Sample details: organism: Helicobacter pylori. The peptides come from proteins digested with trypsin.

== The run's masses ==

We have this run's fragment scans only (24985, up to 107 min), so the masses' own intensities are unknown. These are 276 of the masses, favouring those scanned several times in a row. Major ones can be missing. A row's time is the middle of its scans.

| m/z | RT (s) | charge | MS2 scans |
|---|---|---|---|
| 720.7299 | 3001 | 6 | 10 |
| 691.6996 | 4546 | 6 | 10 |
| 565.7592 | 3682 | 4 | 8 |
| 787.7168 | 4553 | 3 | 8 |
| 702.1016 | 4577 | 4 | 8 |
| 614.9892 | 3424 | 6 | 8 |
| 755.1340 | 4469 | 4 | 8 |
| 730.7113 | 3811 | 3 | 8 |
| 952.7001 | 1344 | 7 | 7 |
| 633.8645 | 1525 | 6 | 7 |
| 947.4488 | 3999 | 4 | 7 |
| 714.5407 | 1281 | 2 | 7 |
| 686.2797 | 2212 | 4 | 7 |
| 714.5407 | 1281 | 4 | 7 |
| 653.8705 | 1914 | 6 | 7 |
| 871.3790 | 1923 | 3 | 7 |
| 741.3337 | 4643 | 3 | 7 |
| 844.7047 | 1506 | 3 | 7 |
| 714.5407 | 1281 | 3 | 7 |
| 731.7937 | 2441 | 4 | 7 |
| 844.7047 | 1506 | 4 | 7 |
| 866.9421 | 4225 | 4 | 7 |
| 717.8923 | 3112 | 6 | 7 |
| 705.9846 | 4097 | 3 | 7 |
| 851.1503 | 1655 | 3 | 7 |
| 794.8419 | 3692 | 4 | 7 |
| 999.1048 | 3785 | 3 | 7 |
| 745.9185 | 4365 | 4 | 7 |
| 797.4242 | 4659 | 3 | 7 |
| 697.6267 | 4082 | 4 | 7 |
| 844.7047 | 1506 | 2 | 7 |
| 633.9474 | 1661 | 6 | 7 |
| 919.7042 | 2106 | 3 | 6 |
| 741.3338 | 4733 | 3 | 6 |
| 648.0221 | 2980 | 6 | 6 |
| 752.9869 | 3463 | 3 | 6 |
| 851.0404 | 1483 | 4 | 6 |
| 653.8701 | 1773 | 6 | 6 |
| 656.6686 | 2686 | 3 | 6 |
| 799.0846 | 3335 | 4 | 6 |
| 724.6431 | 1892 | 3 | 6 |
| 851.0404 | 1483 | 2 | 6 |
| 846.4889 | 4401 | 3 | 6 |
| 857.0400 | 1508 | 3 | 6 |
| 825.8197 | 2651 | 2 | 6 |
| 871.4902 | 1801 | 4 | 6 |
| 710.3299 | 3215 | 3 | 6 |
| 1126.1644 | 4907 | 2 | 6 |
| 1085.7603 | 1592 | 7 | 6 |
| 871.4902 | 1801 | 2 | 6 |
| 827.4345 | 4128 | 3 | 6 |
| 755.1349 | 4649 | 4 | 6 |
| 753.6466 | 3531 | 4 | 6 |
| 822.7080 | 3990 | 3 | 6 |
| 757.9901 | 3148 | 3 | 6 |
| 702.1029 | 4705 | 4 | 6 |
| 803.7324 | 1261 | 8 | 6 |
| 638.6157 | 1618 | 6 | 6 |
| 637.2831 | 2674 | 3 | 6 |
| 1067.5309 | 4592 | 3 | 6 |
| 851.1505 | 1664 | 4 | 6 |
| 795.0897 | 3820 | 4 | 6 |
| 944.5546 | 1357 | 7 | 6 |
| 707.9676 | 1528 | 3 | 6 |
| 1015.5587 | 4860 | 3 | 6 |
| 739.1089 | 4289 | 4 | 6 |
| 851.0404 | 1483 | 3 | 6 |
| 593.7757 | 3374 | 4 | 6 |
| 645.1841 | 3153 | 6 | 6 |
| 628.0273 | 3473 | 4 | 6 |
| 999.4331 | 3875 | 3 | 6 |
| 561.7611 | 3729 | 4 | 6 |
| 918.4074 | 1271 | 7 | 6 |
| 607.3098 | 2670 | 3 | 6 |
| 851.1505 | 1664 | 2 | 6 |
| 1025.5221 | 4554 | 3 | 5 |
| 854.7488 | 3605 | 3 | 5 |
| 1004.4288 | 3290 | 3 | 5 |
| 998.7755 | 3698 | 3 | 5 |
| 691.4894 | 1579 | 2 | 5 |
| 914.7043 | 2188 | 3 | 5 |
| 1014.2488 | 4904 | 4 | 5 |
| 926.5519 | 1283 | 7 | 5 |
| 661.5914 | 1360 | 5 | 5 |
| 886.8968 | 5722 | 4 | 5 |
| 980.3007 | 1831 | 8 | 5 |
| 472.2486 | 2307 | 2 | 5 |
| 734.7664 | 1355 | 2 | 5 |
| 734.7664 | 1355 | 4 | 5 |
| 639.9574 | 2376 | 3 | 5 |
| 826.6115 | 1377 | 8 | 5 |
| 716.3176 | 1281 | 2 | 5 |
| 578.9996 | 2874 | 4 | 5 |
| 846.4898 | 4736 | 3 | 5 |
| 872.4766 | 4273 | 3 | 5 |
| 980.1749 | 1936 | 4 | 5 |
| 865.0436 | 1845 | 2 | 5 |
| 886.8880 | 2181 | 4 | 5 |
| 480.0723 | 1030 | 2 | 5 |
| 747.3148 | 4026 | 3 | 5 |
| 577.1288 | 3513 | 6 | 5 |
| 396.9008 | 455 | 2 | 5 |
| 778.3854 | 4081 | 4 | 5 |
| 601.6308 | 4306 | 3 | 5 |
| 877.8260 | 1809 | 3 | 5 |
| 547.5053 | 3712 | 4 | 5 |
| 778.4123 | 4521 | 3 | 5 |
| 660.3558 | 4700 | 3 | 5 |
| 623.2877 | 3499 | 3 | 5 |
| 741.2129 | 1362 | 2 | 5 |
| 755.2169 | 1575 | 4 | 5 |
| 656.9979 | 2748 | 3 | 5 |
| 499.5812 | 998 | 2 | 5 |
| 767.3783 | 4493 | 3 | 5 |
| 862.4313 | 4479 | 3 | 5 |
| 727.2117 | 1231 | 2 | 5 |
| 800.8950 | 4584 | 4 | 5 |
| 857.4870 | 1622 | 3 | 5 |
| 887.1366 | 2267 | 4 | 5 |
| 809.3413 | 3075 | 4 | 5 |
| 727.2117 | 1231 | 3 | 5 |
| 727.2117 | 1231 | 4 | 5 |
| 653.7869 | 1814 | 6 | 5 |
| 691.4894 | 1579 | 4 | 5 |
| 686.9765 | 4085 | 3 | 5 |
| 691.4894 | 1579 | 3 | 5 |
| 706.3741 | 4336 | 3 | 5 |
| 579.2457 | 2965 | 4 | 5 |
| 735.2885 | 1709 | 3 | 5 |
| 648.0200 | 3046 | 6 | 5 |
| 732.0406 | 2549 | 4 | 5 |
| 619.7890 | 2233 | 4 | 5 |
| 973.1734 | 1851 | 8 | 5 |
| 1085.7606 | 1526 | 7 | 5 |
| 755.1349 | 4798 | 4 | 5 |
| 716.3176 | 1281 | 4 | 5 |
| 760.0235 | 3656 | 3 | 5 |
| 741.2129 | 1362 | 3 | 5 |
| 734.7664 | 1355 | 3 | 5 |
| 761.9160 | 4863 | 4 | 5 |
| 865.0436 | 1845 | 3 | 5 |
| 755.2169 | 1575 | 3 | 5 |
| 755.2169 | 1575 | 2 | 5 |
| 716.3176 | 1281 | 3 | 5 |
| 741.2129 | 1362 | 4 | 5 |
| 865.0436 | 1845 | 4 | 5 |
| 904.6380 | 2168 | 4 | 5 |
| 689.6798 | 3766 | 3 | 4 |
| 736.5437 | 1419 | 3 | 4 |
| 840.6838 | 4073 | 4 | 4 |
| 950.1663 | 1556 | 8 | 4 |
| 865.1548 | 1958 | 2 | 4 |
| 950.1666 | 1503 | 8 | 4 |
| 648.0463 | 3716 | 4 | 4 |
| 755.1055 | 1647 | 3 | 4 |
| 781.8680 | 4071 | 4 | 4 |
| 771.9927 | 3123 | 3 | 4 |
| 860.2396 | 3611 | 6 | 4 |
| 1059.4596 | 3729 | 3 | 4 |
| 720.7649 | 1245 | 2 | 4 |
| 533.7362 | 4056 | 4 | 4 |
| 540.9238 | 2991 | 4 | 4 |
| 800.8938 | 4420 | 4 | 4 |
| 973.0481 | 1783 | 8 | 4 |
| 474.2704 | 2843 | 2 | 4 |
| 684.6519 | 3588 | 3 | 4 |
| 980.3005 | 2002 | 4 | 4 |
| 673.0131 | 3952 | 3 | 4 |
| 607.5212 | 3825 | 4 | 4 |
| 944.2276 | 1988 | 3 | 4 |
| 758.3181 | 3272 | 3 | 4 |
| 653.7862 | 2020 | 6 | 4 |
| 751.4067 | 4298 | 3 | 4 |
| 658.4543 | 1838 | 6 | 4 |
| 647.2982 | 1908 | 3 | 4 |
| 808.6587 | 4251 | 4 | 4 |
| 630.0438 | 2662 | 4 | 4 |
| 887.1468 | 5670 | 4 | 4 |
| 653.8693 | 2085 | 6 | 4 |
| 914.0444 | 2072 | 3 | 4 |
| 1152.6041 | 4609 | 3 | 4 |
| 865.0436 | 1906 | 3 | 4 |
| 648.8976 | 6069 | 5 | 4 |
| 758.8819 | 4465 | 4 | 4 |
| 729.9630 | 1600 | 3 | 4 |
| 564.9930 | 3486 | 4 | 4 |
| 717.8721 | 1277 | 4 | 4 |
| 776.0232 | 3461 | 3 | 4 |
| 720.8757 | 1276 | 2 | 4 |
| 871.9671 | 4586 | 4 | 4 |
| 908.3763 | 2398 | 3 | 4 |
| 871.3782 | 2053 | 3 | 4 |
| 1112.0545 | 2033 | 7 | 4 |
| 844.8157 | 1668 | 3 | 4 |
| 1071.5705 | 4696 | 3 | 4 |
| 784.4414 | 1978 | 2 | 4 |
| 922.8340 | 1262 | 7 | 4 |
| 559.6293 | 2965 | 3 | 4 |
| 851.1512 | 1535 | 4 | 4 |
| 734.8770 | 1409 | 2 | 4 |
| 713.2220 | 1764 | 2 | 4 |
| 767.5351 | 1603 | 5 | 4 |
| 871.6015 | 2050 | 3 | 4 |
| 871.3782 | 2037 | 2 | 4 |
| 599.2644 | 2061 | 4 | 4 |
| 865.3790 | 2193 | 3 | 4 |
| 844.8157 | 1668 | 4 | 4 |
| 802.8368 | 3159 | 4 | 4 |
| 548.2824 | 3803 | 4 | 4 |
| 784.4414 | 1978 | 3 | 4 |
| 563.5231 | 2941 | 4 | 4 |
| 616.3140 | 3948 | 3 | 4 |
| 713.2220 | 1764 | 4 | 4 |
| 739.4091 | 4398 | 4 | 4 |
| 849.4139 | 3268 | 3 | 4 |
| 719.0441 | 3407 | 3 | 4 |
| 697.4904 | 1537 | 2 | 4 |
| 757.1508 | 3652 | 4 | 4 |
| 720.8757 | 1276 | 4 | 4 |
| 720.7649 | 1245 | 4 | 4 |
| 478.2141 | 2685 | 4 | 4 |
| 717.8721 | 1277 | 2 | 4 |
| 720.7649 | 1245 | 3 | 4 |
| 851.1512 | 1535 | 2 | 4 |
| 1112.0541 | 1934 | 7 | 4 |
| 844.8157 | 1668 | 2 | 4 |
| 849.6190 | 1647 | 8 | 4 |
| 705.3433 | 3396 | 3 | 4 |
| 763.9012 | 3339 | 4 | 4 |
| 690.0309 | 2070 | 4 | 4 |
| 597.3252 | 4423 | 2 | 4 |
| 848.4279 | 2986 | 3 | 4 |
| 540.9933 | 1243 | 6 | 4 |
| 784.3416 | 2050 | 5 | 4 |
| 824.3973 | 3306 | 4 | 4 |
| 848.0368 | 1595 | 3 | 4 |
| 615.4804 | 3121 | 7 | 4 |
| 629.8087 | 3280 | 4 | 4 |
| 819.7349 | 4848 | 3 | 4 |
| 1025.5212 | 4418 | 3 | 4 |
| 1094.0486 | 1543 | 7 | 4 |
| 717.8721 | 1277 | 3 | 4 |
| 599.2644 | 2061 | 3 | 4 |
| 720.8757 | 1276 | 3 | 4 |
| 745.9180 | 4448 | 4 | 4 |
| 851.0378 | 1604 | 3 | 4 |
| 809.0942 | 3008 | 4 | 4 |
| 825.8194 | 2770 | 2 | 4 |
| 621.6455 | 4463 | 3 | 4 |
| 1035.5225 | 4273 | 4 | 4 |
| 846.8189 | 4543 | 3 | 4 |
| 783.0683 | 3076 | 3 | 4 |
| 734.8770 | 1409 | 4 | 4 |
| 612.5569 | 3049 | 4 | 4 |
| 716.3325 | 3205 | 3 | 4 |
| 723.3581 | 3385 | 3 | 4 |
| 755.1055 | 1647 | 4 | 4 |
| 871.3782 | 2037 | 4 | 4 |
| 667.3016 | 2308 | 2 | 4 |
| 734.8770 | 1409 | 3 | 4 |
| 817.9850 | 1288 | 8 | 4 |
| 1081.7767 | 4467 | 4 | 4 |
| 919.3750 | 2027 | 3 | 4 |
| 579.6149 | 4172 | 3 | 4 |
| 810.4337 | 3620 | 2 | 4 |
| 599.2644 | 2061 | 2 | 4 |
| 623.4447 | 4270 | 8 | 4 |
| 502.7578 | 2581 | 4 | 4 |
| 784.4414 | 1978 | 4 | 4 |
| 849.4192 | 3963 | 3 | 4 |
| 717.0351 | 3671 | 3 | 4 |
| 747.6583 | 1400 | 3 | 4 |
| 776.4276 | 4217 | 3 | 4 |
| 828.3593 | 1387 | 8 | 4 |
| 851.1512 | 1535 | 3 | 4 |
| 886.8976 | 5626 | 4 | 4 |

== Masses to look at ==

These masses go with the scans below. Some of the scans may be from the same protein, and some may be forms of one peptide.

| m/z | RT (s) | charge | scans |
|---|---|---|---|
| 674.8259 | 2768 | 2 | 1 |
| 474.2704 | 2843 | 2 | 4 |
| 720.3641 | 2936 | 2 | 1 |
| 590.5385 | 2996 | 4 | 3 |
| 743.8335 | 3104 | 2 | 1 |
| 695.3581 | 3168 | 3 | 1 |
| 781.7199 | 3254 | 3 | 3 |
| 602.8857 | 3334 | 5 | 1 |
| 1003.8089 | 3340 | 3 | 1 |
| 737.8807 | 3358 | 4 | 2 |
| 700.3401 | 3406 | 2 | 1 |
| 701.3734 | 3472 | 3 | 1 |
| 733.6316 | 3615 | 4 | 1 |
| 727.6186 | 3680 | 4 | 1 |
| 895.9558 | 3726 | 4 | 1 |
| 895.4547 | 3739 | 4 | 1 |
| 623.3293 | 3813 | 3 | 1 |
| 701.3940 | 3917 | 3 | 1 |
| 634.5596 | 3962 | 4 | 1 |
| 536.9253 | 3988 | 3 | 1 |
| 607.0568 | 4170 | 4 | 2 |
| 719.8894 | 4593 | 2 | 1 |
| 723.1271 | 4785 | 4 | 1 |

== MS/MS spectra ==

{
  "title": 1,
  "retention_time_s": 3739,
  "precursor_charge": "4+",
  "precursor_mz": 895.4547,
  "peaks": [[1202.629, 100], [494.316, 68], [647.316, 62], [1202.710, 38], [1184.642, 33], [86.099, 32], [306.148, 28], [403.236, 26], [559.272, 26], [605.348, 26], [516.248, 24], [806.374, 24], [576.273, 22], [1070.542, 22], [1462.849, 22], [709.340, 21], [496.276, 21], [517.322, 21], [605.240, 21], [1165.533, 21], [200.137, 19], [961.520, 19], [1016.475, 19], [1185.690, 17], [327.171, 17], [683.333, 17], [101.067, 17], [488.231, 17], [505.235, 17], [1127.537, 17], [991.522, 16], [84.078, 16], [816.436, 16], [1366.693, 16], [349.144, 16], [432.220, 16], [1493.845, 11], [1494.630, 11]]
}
Annotation:
494.316 → y4
991.522 → y9
496.276 → y9++
1202.629 → y11 +PN
683.333 → y12++ +Y
1165.533 → y22++
505.235 → b5
576.273 → b6 +A
647.316 → b7 +A
605.348 → y5-NH3
1184.642 → y11-H2O
488.231 → b5-NH3
559.272 → b6-NH3
349.144 → int SFGG
403.236 → int AAIF
84.078 → K-NH3 immonium
86.099 → L/I immonium
101.067 → Q immonium
Rank 1: AAQYAAAIFAIGTC(cam)SSFGGVQAAYPNPSNAQPLHK
Assignment confidence: 0.60
From: Ni/Fe hydrogenase (B0X69_07715, A0A2A6UHE7), if the peptide is right

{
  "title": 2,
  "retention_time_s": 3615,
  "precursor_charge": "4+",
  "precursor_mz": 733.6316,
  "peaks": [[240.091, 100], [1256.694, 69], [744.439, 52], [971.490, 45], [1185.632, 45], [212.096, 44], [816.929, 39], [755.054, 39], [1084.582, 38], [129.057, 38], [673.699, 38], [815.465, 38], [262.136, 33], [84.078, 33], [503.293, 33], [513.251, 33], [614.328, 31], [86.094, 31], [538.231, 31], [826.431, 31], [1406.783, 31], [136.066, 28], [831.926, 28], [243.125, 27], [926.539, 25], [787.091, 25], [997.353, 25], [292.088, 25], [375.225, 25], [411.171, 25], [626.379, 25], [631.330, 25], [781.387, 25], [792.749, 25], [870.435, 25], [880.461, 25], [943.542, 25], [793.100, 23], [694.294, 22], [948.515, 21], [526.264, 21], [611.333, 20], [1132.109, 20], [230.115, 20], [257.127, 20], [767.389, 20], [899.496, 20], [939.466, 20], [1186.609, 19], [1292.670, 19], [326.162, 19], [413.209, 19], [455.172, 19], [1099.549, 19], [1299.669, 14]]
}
Annotation:
262.136 → y2 +DK
375.225 → y3 +L
503.293 → y4 +Q
631.330 → y5 +Q
744.439 → y6 +I
815.465 → y7 +A
943.542 → y8 +Q
1185.632 → y10 +NQ
1256.694 → y11 +A
673.699 → y17+++
1132.109 → y19++ +ED
755.054 → y19+++
792.749 → y20+++ +L
826.431 → y21+++ +T
240.091 → b2 +(pyro)-QQ
455.172 → b4 +SQ
614.328 → y5-NH3
538.231 → b5-H2O
212.096 → a2
230.115 → int QT
257.127 → int QQ
84.078 → K-NH3 immonium
86.094 → L/I immonium
Rank 1: (pyro)-QQSQTLEDLRNEIHANQQAIQQLDK
Assignment confidence: 0.99
From: Tetratricopeptide repeat protein (B0X64_03380, A0A2A6UWK5)

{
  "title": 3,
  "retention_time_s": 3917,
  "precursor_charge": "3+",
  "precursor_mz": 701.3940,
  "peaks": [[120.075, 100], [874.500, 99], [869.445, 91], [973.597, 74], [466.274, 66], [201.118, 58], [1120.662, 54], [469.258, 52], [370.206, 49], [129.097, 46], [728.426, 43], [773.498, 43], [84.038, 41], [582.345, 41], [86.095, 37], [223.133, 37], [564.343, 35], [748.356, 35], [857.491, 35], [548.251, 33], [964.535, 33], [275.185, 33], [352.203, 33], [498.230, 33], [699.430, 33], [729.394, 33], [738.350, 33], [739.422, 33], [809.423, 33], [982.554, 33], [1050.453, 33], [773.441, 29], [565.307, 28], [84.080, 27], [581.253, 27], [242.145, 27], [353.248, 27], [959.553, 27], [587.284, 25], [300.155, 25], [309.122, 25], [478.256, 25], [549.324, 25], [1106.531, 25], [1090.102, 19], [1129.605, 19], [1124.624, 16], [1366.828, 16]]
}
Annotation:
773.441 → y7
874.500 → y8 +T
973.597 → y9 +V
1120.662 → y10 +F
242.145 → b2 +QI
370.206 → b3 +Q
582.345 → b5 +LV
869.445 → b8 +GDD
982.554 → b9 +L
1129.605 → b10 +F
857.491 → y8-NH3
352.203 → b3-H2O
466.274 → b4-NH3
564.343 → b5-H2O
964.535 → b9-H2O
84.080 → K-NH3 immonium
86.095 → L/I immonium
Rank 1: QIQLVGDDLFVTNASLLQK
Assignment confidence: 0.45
Other contenders: QIQLVGDDLFVTNASILQK (0.45)
From: Enolase (eno, P48285)

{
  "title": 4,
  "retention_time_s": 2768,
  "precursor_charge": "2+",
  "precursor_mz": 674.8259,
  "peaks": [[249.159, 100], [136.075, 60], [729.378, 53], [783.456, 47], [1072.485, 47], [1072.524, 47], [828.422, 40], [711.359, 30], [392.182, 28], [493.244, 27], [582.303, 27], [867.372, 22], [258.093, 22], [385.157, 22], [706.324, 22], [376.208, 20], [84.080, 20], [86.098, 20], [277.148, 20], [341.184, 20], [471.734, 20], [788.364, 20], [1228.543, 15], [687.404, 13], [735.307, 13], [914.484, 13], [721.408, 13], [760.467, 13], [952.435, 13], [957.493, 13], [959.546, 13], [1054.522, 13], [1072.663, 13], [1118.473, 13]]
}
Annotation:
582.303 → y6
729.378 → y7 +F
828.422 → y8 +V
957.493 → y9 +E
1072.485 → y10 +D
277.148 → b2 +YI
392.182 → b3 +D
711.359 → y7-H2O
1054.522 → y10-H2O
249.159 → a2
84.080 → K-NH3 immonium
86.098 → L/I immonium
136.075 → Y immonium
Rank 1: YIDEVFSAGYGK
Assignment confidence: 0.90
From: a variant or close relative of NAD(P)H-dependent oxidoreductase (F7218_07480, A0A5M8VN75)

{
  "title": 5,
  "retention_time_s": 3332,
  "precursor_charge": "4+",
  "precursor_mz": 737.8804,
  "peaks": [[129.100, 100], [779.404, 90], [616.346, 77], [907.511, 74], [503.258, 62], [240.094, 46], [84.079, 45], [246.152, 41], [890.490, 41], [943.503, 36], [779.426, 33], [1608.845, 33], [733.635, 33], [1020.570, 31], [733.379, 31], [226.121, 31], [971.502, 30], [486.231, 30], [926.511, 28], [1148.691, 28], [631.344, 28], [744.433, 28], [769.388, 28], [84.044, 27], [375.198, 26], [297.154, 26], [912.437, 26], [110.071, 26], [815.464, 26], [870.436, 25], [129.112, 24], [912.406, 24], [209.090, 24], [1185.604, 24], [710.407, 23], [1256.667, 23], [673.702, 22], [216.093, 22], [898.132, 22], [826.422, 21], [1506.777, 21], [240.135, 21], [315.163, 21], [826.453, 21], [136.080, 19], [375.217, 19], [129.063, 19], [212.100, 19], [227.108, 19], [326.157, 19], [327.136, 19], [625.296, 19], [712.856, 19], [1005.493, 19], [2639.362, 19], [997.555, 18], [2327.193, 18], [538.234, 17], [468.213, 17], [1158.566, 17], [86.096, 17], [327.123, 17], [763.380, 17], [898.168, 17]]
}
Against scan 2, this peptide measures about 17.00 Da heavier. Shared peaks include scan 2's y3, y5, y6, y7, y11, y17+++ and y21+++.
Annotation:
375.217 → y3 +LDK
631.344 → y5 +QQ
744.433 → y6 +I
815.464 → y7 +A
943.503 → y8 +Q
1185.604 → y10 +NQ
1256.667 → y11 +A
1506.777 → y13 +IH
673.702 → y17+++
826.422 → y21+++
898.132 → y23+++ +SQ
129.100 → y1-H2O
926.511 → y8-NH3
240.094 → b2-NH3
326.157 → b3-H2O
327.136 → b3-NH3
912.406 → b8-H2O
712.856 → b12-H2O++
769.388 → b13-H2O++
733.379 → p-H2O++++
733.635 → p-NH3++++
84.044 → E-H2O immonium
84.079 → K-NH3 immonium
86.096 → L/I immonium
110.071 → H immonium
129.112 → R immonium
Rank 1: QQSQTLEDLRNEIHANQQAIQQLDK
Assignment confidence: 0.90
From: Tetratricopeptide repeat protein (B0X64_03380, A0A2A6UWK5)

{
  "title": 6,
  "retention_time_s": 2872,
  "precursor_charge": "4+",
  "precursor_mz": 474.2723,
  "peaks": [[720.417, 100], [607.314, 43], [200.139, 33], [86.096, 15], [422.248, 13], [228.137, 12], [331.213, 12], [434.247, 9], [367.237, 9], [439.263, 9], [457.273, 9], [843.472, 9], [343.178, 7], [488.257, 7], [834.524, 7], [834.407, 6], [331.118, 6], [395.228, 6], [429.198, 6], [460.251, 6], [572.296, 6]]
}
Annotation:
720.417 → y13++
834.407 → y15++ +NN
200.139 → y2-H2O
86.096 → L/I immonium
Rank 1: LLNNQAHSSDIKLIEAK
Assignment confidence: 0.60
From: Chemotaxis protein (DD751_00880, A0A496H8Y8), if the peptide is right

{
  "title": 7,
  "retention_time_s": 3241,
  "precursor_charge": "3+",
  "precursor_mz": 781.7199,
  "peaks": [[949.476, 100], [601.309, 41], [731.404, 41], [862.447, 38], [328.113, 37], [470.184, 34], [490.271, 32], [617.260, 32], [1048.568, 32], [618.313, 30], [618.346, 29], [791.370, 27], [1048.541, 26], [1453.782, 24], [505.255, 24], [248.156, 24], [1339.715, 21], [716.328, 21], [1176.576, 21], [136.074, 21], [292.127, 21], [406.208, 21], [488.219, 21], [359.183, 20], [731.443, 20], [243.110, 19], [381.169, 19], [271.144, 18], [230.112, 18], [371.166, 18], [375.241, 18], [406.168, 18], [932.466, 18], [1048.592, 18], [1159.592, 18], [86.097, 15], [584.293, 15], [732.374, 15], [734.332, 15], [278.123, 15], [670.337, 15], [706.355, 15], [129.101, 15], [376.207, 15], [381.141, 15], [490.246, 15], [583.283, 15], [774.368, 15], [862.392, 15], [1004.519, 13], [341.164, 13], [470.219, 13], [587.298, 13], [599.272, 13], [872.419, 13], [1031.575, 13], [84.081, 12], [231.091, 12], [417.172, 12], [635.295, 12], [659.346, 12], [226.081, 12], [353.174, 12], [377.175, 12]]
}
Annotation:
248.156 → y2 +TK
376.207 → y3 +Q
490.271 → y4 +N
618.313 → y5 +Q
731.404 → y6 +I
862.447 → y7 +M
949.476 → y8 +S
1048.541 → y9 +V
1176.576 → y10 +Q
1339.715 → y11 +Y
670.337 → y11++
417.172 → b4
734.332 → b7 +AFV
791.370 → b8 +G
129.101 → y1-H2O
359.183 → y3-NH3
601.309 → y5-NH3
932.466 → y8-NH3
1159.592 → y10-NH3
328.113 → b3-H2O
470.184 → b5-H2O
617.260 → b6-H2O
716.328 → b7-H2O
872.419 → b9-H2O
231.091 → a2
230.112 → int QT
243.110 → int QN
271.144 → int GVN
292.127 → int YQ
371.166 → int QNQ
406.168 → int NYQ
84.081 → K-NH3 immonium
86.097 → L/I immonium
136.074 → Y immonium
Rank 1: EESAAFVGVNYQVSMIQNQTK
Assignment confidence: 0.99
From: Outer membrane protein (F7218_03110, A0A7K1NZJ8)

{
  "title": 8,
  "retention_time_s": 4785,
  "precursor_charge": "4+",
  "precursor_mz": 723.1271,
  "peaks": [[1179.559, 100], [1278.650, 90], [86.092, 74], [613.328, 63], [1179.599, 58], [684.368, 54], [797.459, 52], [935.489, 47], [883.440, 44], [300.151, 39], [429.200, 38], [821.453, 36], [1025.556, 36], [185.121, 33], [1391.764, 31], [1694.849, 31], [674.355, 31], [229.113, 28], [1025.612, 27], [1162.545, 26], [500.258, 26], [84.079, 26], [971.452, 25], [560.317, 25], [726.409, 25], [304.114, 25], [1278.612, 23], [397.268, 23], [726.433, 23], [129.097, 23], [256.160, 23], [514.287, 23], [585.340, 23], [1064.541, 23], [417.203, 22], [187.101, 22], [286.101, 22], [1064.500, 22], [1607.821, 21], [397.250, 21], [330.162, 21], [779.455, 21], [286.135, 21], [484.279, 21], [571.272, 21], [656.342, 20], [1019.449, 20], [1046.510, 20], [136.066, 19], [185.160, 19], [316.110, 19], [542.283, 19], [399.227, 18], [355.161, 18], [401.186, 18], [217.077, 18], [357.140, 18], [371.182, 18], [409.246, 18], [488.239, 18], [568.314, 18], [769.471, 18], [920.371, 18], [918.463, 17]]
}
Annotation:
397.250 → y3 +HLK
560.317 → y4 +Y
674.355 → y5 +N
821.453 → y6 +F
935.489 → y7 +N
1064.500 → y8 +E
1179.559 → y9 +D
1278.612 → y10 +V
1607.821 → y13 +SEL
1694.849 → y14 +S
883.440 → y15++ +A
300.151 → b3 +LGE
429.200 → b4 +E
542.283 → b5 +I
613.328 → b6 +A
726.409 → b7 +L
797.459 → b8 +A
1025.556 → b10 +LD
918.463 → y7-NH3
1046.510 → y8-H2O
1162.545 → y9-NH3
779.455 → b8-H2O
514.287 → a5
286.101 → int SSE-H2O
304.114 → int SSE
399.227 → int ALDV
417.203 → int SSEL
84.079 → K-NH3 immonium
Rank 1: LGEEIALALDVASSELVDENFNYHLK
Assignment confidence: 0.99
From: Enolase (eno, P48285)

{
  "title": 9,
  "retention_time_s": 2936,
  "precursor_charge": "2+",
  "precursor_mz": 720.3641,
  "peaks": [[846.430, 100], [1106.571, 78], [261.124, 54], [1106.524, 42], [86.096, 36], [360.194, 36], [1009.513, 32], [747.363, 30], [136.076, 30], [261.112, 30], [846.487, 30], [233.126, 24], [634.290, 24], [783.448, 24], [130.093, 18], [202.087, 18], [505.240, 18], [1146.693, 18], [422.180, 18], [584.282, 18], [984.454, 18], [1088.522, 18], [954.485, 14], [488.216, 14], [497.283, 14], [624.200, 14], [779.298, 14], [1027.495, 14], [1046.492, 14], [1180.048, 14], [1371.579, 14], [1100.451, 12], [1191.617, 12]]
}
Annotation:
505.240 → y4
634.290 → y5 +E
747.363 → y6 +I
846.430 → y7 +V
1009.513 → y8 +Y
1106.524 → y9 +P
488.216 → y4-NH3
1088.522 → y9-H2O
360.194 → int PYV
86.096 → L/I immonium
136.076 → Y immonium
Rank 1: GYIPYVIENTDR
Assignment confidence: 0.99
From: ATP-dependent Clp protease proteolytic subunit (clpP, P56156)

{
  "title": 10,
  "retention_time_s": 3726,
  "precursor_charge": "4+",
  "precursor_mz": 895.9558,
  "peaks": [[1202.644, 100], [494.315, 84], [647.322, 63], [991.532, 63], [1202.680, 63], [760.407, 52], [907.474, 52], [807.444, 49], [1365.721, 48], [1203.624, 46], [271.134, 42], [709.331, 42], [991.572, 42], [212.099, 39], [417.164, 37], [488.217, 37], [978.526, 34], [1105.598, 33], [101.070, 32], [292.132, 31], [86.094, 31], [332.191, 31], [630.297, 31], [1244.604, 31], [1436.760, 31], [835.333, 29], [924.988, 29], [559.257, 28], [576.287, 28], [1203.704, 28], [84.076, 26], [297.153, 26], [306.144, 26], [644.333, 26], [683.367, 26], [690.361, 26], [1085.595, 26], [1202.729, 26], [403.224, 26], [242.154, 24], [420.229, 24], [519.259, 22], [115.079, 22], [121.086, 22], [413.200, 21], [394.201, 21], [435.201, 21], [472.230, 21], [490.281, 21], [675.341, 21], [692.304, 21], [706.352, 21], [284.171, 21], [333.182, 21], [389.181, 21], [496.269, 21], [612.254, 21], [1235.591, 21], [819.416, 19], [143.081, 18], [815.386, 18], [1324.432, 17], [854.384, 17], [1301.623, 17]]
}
Annotation:
284.171 → y2 +HK
494.315 → y4 +PL
807.444 → y7 +NAQ
991.532 → y9 +PS
496.269 → y9++
1105.598 → y10 +N
1202.644 → y11 +P
1365.721 → y12 +Y
683.367 → y12++
1436.760 → y13 +A
924.988 → y18++
1244.604 → y24++
706.352 → b14++
1235.591 → y24-H2O++
242.154 → int AIG
292.132 → int SFG
306.144 → int AAY
472.230 → int YPNP
86.094 → L/I immonium
101.070 → Q immonium
Rank 1: VAQHAAAIFAIGTC(cam)SSFGGVQAAYPNPSNAQPLHK
Assignment confidence: 0.90
From: a variant or close relative of Ni/Fe hydrogenase (B0X69_07715, A0A2A6UHE7)

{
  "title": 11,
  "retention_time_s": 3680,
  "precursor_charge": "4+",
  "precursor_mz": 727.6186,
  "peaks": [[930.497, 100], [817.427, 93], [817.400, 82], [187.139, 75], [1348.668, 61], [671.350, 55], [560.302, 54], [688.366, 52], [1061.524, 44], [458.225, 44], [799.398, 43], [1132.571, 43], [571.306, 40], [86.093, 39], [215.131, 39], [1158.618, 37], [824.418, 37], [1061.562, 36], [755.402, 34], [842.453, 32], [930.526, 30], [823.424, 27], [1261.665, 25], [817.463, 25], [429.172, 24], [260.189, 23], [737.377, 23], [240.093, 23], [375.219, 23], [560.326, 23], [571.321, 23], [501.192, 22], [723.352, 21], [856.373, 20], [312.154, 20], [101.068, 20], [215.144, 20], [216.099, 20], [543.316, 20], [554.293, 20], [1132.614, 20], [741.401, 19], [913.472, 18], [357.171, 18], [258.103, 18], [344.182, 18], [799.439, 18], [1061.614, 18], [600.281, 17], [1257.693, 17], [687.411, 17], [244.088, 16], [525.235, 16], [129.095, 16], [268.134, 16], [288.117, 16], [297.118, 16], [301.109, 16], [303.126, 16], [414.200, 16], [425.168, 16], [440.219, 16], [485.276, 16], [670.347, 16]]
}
Annotation:
260.189 → y2 +IK
375.219 → y3 +D
560.302 → y5 +GQ
688.366 → y6 +Q
817.400 → y7 +E
930.497 → y8 +I
1061.524 → y9 +M
1132.571 → y10 +A
1348.668 → y12 +SE
215.144 → b2 +TI
344.182 → b3 +E
458.225 → b4 +N
571.306 → b5 +I
1158.618 → b11
1257.693 → b12 +V
485.276 → y4-H2O
670.347 → y6-H2O
671.350 → y6-NH3
799.398 → y7-H2O
913.472 → y8-NH3
440.219 → b4-H2O
554.293 → b5-NH3
755.402 → b7-H2O
842.453 → b8-H2O
187.139 → a2
543.316 → a5
723.352 → p-NH3++++
216.099 → int SQ
288.117 → int SEA
301.109 → int GQD
303.126 → int SSQ
414.200 → int GQDI
429.172 → int QGQD
Rank 1: TIENITTSIQGVSSQSEAMIEQGQDIK
Assignment confidence: 0.99
From: Chemotaxis protein (DD751_00880, A0A496H8Y8)

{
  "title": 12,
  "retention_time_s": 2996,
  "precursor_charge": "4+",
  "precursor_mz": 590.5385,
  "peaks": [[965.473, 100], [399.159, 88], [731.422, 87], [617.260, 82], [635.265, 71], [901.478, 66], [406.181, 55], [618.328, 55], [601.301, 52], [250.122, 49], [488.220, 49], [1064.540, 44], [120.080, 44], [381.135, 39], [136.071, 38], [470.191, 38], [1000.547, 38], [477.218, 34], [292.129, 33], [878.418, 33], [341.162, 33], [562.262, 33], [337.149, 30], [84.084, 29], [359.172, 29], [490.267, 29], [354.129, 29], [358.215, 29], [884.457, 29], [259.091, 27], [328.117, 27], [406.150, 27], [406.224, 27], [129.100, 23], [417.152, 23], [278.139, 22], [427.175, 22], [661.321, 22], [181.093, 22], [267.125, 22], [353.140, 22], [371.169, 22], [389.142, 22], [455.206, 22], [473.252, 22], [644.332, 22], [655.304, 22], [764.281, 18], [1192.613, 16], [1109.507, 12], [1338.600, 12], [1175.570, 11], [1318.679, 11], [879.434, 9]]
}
Relative to scan 7, this peptide measures about 15.99 Da heavier. The peaks in common include scan 7's y4, y5 and y6. Moved by the same mass: that scan's y7 to 878.418, y8 to 965.473, y9 to 1064.540.
Annotation:
490.267 → y4
618.328 → y5 +Q
731.422 → y6 +I
878.418 → y7 +M(ox)
965.473 → y8 +S
1064.540 → y9 +V
1192.613 → y10 +Q
259.091 → b2 +EE
417.152 → b4 +SA
635.265 → b6 +AF
129.100 → y1-H2O
358.215 → y3-H2O
473.252 → y4-NH3
601.301 → y5-NH3
901.478 → y8-CH4SO
1000.547 → y9-CH4SO
1175.570 → y10-NH3
1338.600 → y11-NH3
328.117 → b3-H2O
399.159 → b4-H2O
470.191 → b5-H2O
617.260 → b6-H2O
292.129 → int YQ
371.169 → int QNQ
120.080 → F immonium
879.434 → y7 13C
Rank 1: EESAAFVGVNYQVSM(ox)IQNQTK
Assignment confidence: 0.99
From: Outer membrane protein (F7218_03110, A0A7K1NZJ8)

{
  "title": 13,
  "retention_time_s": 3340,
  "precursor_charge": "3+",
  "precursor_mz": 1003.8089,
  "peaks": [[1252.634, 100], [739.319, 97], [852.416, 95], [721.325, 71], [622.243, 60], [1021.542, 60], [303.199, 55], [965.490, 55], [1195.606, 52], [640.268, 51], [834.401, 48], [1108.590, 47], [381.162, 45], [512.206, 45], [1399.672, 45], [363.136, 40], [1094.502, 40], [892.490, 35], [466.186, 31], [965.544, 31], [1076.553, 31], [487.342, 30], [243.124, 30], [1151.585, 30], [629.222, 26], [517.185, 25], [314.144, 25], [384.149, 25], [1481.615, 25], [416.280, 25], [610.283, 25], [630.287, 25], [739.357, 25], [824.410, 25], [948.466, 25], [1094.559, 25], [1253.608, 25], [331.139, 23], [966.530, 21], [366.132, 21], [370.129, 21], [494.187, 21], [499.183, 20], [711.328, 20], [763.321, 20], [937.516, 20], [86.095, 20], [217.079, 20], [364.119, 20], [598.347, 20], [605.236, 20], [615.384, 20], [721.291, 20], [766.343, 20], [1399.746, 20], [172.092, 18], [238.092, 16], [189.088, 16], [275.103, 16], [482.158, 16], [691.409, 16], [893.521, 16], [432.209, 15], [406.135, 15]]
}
Annotation:
303.199 → y3 +GVK
416.280 → y4 +L
487.342 → y5 +A
615.384 → y6 +Q
892.490 → y8 +YN
1021.542 → y9 +E
1108.590 → y10 +S
1195.606 → y11 +S
1252.634 → y12 +G
1399.672 → y13 +F
381.162 → b3 +ENH
512.206 → b4 +M
640.268 → b5 +Q
739.319 → b6 +V
852.416 → b7 +L
965.490 → b8 +L
1094.502 → b9 +E
1151.585 → b10 +G
1481.615 → b13 +NTD
598.347 → y6-NH3
363.136 → b3-H2O
364.119 → b3-NH3
494.187 → b4-H2O
622.243 → b5-H2O
721.325 → b6-H2O
834.401 → b7-H2O
948.466 → b8-NH3
1076.553 → b9-H2O
711.328 → a6
824.410 → a7
314.144 → int NQA
86.095 → L/I immonium
Rank 1: ENHMQVLLEGNTDEFGSSEYNQALGVK
Assignment confidence: 0.99
From: Peptidoglycan-binding protein (AA973_05025, A0A1A9HBS1)

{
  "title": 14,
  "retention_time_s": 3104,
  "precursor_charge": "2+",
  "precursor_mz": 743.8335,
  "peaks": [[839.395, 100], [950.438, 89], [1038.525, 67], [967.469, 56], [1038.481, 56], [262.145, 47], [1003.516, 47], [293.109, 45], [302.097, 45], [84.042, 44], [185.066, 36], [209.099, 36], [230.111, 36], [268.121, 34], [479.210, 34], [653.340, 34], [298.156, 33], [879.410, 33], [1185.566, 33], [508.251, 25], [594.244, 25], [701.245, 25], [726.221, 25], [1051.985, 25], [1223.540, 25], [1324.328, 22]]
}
Annotation:
262.145 → y2 +DK
839.395 → y6
967.469 → y7 +Q
1038.481 → y8 +A
1185.566 → y9 +F
302.097 → b3 +GDE
950.438 → y7-NH3
84.042 → E-H2O immonium
Rank 1: GDEFAQWYEVDK
Assignment confidence: 0.90
From: NADH-quinone oxidoreductase (DD776_06975, A0A438YY51)

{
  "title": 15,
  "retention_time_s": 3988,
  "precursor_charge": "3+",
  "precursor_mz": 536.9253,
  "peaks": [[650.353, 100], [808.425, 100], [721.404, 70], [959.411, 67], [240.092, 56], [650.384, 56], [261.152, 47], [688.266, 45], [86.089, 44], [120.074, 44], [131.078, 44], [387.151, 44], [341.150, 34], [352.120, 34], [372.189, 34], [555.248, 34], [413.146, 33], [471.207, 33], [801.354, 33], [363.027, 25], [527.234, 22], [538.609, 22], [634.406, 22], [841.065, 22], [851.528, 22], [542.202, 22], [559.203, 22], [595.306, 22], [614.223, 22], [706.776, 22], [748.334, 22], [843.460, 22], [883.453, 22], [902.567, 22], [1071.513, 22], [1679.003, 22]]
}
Annotation:
261.152 → y2 +NK
131.078 → y2++
650.353 → y5 +LFE
721.404 → y6 +A
808.425 → y7 +S
387.151 → b3 +EQE
688.266 → b5 +WD
801.354 → b6 +L
959.411 → b8 +SA
372.189 → y3-H2O
240.092 → b2-H2O
Rank 1: EQEWDLSALFENK
Assignment confidence: 0.99
From: M3 family oligoendopeptidase (F7218_01730, A0A7K1NZH6)

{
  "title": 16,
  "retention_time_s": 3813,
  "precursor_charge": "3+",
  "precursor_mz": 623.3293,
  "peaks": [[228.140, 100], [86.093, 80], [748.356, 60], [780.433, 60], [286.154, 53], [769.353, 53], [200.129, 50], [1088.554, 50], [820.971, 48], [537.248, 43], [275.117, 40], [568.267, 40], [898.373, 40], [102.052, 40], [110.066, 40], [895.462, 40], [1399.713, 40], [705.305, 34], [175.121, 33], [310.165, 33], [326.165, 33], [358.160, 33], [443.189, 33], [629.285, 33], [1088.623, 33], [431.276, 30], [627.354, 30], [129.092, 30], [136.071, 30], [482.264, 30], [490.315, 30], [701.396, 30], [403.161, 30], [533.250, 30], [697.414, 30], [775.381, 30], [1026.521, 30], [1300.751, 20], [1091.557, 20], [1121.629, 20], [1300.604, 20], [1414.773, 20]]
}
Annotation:
310.165 → y2 +YK
568.267 → y4 +EE
780.433 → y6 +LV
895.462 → y7 +D
1300.604 → y10 +EFE
1399.713 → y11 +V
228.140 → b2 +NI
697.414 → b6
1088.554 → b9 +FED
1300.751 → b11 +LV
Rank 1: NIIKVEFEDLVEEYK
Assignment confidence: 0.99
From: Putative L-lactate dehydrogenase subunit YkgG (BCM300_00142, A0A238GTJ9)

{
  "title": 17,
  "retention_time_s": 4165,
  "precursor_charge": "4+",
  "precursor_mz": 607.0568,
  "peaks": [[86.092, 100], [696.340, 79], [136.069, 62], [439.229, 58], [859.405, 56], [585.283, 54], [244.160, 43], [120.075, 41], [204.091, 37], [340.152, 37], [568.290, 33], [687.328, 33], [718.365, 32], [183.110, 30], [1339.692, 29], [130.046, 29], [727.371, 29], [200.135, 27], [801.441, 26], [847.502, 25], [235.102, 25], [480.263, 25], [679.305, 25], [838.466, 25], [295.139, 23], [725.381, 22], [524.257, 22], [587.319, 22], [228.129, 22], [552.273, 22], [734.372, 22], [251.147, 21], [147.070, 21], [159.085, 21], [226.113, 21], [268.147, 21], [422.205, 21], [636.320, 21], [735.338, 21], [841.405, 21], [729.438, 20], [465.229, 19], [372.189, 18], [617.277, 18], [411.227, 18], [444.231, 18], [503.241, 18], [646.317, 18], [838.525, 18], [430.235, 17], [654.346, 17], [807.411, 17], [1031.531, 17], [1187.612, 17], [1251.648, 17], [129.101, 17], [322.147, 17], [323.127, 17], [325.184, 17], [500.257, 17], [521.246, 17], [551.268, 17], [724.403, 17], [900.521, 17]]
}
Annotation:
422.205 → y4
687.328 → y6 +HQ
1339.692 → y12
727.371 → y13++ +N
439.229 → b4
568.290 → b5 +E
696.340 → b6 +Q
859.405 → b7 +Y
718.365 → y13-H2O++
322.147 → b3-H2O
679.305 → b6-NH3
841.405 → b7-H2O
Rank 1: NPQVEQYLNSLTTHLHQAFGQ
Assignment confidence: 0.99
From: a variant or close relative of NAD(P)H-dependent oxidoreductase (F7218_07480, A0A5M8VN75)

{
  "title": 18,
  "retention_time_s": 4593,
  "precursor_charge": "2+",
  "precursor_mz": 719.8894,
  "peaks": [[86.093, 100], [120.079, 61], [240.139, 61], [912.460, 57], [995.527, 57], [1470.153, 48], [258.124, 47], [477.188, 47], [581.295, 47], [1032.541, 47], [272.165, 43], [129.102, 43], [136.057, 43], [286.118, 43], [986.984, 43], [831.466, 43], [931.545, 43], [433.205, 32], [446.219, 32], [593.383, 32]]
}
Annotation: nothing assigned
Rank 1: not identified

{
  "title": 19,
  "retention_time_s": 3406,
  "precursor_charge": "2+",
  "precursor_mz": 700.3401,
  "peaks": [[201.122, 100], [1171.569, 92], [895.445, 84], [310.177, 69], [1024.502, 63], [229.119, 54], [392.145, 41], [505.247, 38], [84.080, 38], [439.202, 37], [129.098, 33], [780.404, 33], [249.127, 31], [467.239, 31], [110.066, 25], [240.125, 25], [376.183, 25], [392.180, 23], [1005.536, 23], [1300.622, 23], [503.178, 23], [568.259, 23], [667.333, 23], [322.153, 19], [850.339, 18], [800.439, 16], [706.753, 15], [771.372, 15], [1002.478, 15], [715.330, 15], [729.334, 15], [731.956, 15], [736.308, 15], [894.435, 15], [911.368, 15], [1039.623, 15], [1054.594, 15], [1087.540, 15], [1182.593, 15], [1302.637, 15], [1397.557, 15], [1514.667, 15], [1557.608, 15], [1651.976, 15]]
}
Compared with scan 16, the neutral mass is about 468.30 Da lighter. The peaks in common include that scan's y4, y7 and y10. Shifted by that mass: scan 16's b6 to 229.119 (b2 here).
Annotation:
310.177 → y2 +YK
439.202 → y3 +E
568.259 → y4 +E
667.333 → y5 +V
780.404 → y6 +L
895.445 → y7 +D
1024.502 → y8 +E
1171.569 → y9 +F
1300.622 → y10 +E
229.119 → b2 +VE
376.183 → b3 +F
505.247 → b4 +E
715.330 → b6-H2O
201.122 → a2
392.145 → int FED
84.080 → K-NH3 immonium
Rank 1: VEFEDLVEEYK
Assignment confidence: 0.99
From: Putative L-lactate dehydrogenase subunit YkgG (BCM300_00142, A0A238GTJ9)

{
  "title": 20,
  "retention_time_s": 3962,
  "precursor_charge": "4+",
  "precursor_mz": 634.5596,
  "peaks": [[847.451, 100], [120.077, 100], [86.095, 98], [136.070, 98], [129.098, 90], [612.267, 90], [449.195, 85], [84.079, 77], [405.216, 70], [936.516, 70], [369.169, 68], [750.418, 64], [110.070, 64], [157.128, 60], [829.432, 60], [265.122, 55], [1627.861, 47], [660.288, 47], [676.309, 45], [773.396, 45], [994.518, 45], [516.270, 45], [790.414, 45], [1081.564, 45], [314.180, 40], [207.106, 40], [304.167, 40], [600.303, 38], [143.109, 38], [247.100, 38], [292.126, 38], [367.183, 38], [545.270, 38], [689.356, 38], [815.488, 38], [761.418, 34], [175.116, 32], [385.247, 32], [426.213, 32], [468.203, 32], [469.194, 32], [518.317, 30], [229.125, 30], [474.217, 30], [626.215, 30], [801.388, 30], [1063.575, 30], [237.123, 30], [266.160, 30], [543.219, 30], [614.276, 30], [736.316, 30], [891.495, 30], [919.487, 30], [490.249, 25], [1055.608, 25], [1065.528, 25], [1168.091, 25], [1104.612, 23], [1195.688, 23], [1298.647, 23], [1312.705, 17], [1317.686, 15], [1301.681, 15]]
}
Annotation:
175.116 → y1 +R
304.167 → y2 +E
405.216 → y3 +T
518.317 → y4 +L
367.183 → y6++ +NT
790.414 → y7 +G
847.451 → y8 +G
994.518 → y9 +F
1081.564 → y10 +S
773.396 → y7-NH3
829.432 → y8-H2O
1063.575 → y10-H2O
1298.647 → y12-NH3
86.095 → L/I immonium
Rank 1: GIPVGDSGFIYNSFSFGGNTLTER
Assignment confidence: 0.90
From: a variant or close relative of Outer membrane protein (F7218_03110, A0A7K1NZJ8)

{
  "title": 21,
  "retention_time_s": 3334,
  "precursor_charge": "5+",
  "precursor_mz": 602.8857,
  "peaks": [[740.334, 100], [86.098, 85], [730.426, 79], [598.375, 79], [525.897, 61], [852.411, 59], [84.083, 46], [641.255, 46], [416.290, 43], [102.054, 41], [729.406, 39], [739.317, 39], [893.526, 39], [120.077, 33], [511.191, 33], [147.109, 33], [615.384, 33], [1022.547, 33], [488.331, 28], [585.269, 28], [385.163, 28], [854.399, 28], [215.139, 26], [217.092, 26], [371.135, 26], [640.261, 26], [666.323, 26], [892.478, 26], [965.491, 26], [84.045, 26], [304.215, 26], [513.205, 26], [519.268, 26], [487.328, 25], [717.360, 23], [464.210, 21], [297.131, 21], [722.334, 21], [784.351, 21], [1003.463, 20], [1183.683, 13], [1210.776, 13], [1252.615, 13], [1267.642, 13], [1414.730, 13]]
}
Annotation:
147.109 → y1 +K
416.290 → y4 +LGV
487.328 → y5 +A
615.384 → y6 +Q
729.406 → y7 +N
892.478 → y8 +Y
1252.615 → y12
640.261 → b5
739.317 → b6 +V
852.411 → b7 +L
965.491 → b8 +L
598.375 → y6-NH3
102.054 → a1
84.045 → E-H2O immonium
84.083 → K-NH3 immonium
86.098 → L/I immonium
Rank 1: ENHMQVLLEGN(deam)TDEFGSSEYNQALGVK
Assignment confidence: 0.45
Other contenders: ENHMQVLLEGNTDEFGSSEYNQALGVK selected as M+1 (0.40)
From: Peptidoglycan-binding protein (AA973_05025, A0A1A9HBS1)

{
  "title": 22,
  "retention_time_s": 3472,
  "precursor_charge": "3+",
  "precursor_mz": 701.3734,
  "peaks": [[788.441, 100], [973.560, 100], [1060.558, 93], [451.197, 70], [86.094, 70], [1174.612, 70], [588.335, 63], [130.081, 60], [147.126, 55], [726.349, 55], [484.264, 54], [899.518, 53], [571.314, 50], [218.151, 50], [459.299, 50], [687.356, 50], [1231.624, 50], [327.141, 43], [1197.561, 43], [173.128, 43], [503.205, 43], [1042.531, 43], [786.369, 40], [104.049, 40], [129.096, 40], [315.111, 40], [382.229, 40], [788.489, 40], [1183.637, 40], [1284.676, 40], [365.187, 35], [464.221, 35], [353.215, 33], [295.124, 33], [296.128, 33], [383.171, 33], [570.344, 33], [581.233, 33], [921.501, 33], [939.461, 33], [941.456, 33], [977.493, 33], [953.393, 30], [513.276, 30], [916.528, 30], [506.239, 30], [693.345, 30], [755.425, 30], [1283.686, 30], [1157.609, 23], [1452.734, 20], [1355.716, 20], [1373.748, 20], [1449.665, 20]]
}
Annotation:
218.151 → y2 +AK
459.299 → y4 +QI
588.335 → y5 +E
788.441 → y7 +SL
916.528 → y8 +Q
973.560 → y9 +G
1060.558 → y10 +S
1174.612 → y11 +N
1373.748 → y13 +AQ
687.356 → y13++
1042.531 → b10
570.344 → y5-H2O
571.314 → y5-NH3
899.518 → y8-NH3
1157.609 → y11-NH3
1284.676 → y12-H2O
1355.716 → y13-H2O
86.094 → L/I immonium
Rank 1: GLMNSILAQNSGQSLEQIAK
Assignment confidence: 0.90
From: ATP-dependent Clp protease proteolytic subunit (clpP, P56156)

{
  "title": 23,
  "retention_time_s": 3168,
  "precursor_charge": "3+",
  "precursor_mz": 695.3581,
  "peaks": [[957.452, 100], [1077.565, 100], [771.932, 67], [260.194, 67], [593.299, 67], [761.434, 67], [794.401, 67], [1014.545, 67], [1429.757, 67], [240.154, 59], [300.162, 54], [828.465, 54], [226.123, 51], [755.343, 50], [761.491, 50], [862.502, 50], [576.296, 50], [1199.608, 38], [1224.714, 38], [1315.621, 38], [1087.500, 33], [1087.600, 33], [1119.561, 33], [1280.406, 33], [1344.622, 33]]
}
Annotation:
761.434 → y7
862.502 → y8 +T
1077.565 → y11 +SGA
1429.757 → y15
771.932 → y16++ +I
828.465 → y17++ +L
576.296 → b13++
300.162 → int DAL
Rank 1: NGADALISAGHSGATMGLATLR
Assignment confidence: 0.90
From: Phosphate acyltransferase (plsX, O24993)

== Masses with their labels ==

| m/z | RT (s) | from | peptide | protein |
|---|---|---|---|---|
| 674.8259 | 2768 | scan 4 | YIDEVFSAGYGK | a variant or close relative of NAD(P)H-dependent oxidoreductase (A0A5M8VN75) |
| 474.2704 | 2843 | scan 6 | LLNNQAHSSDIKLIEAK (uncertain) | Chemotaxis protein (A0A496H8Y8), if the peptide is right |
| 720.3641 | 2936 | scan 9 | GYIPYVIENTDR | clpP |
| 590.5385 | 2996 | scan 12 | EESAAFVGVNYQVSM(ox)IQNQTK | Outer membrane protein (A0A7K1NZJ8) |
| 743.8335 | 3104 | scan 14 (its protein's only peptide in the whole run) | GDEFAQWYEVDK | NADH-quinone oxidoreductase (A0A438YY51) (rests on one peptide) |
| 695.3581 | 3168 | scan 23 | NGADALISAGHSGATMGLATLR | plsX |
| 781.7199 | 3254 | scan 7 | EESAAFVGVNYQVSMIQNQTK | Outer membrane protein (A0A7K1NZJ8) |
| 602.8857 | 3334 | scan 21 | ENHMQVLLEGN(deam)TDEFGSSEYNQALGVK (uncertain) | Peptidoglycan-binding protein (A0A1A9HBS1) |
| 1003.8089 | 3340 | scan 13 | ENHMQVLLEGNTDEFGSSEYNQALGVK | Peptidoglycan-binding protein (A0A1A9HBS1) |
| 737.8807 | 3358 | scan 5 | QQSQTLEDLRNEIHANQQAIQQLDK | Tetratricopeptide repeat protein (A0A2A6UWK5) |
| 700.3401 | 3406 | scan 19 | VEFEDLVEEYK | Putative L-lactate dehydrogenase subunit YkgG (A0A238GTJ9) |
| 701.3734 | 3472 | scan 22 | GLMNSILAQNSGQSLEQIAK | clpP |
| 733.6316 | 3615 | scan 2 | (pyro)-QQSQTLEDLRNEIHANQQAIQQLDK | Tetratricopeptide repeat protein (A0A2A6UWK5) |
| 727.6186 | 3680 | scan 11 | TIENITTSIQGVSSQSEAMIEQGQDIK | Chemotaxis protein (A0A496H8Y8) |
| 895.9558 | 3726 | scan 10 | VAQHAAAIFAIGTC(cam)SSFGGVQAAYPNPSNAQPLHK | a variant or close relative of Ni/Fe hydrogenase (A0A2A6UHE7) |
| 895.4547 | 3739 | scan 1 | AAQYAAAIFAIGTC(cam)SSFGGVQAAYPNPSNAQPLHK (uncertain) | Ni/Fe hydrogenase (A0A2A6UHE7), if the peptide is right |
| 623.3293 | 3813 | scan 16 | NIIKVEFEDLVEEYK | Putative L-lactate dehydrogenase subunit YkgG (A0A238GTJ9) |
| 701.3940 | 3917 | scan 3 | QIQLVGDDLFVTNASLLQK (I or L uncertain) | eno |
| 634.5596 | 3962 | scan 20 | GIPVGDSGFIYNSFSFGGNTLTER | a variant or close relative of Outer membrane protein (A0A7K1NZJ8) |
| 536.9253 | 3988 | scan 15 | EQEWDLSALFENK | M3 family oligoendopeptidase (A0A7K1NZH6) |
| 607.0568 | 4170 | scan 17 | NPQVEQYLNSLTTHLHQAFGQ | a variant or close relative of NAD(P)H-dependent oxidoreductase (A0A5M8VN75) |
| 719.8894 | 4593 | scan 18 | unknown | - |
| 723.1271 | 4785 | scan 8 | LGEEIALALDVASSELVDENFNYHLK | eno |

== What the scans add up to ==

- Scans 3 and 8: 2 peptides of Enolase (eno, P48285). These scans cover residues 233-258 and 307-325 of its 426 residues.
- Scans 4 and 17: 2 peptides of NAD(P)H-dependent oxidoreductase (F7218_07480, A0A5M8VN75) or of its close relatives.
- Scans 7, 12 and 20: 2 peptides of Outer membrane protein (F7218_03110, A0A7K1NZJ8) or of its close relatives.
- Scans 9 and 22: 2 peptides of ATP-dependent Clp protease proteolytic subunit (clpP, P56156). These scans cover residues 3-14 and 149-168 of its 196 residues.
- Scans 16 and 19: 2 peptides of Putative L-lactate dehydrogenase subunit YkgG (BCM300_00142, A0A238GTJ9). These scans cover residues 28-42 of its 211 residues.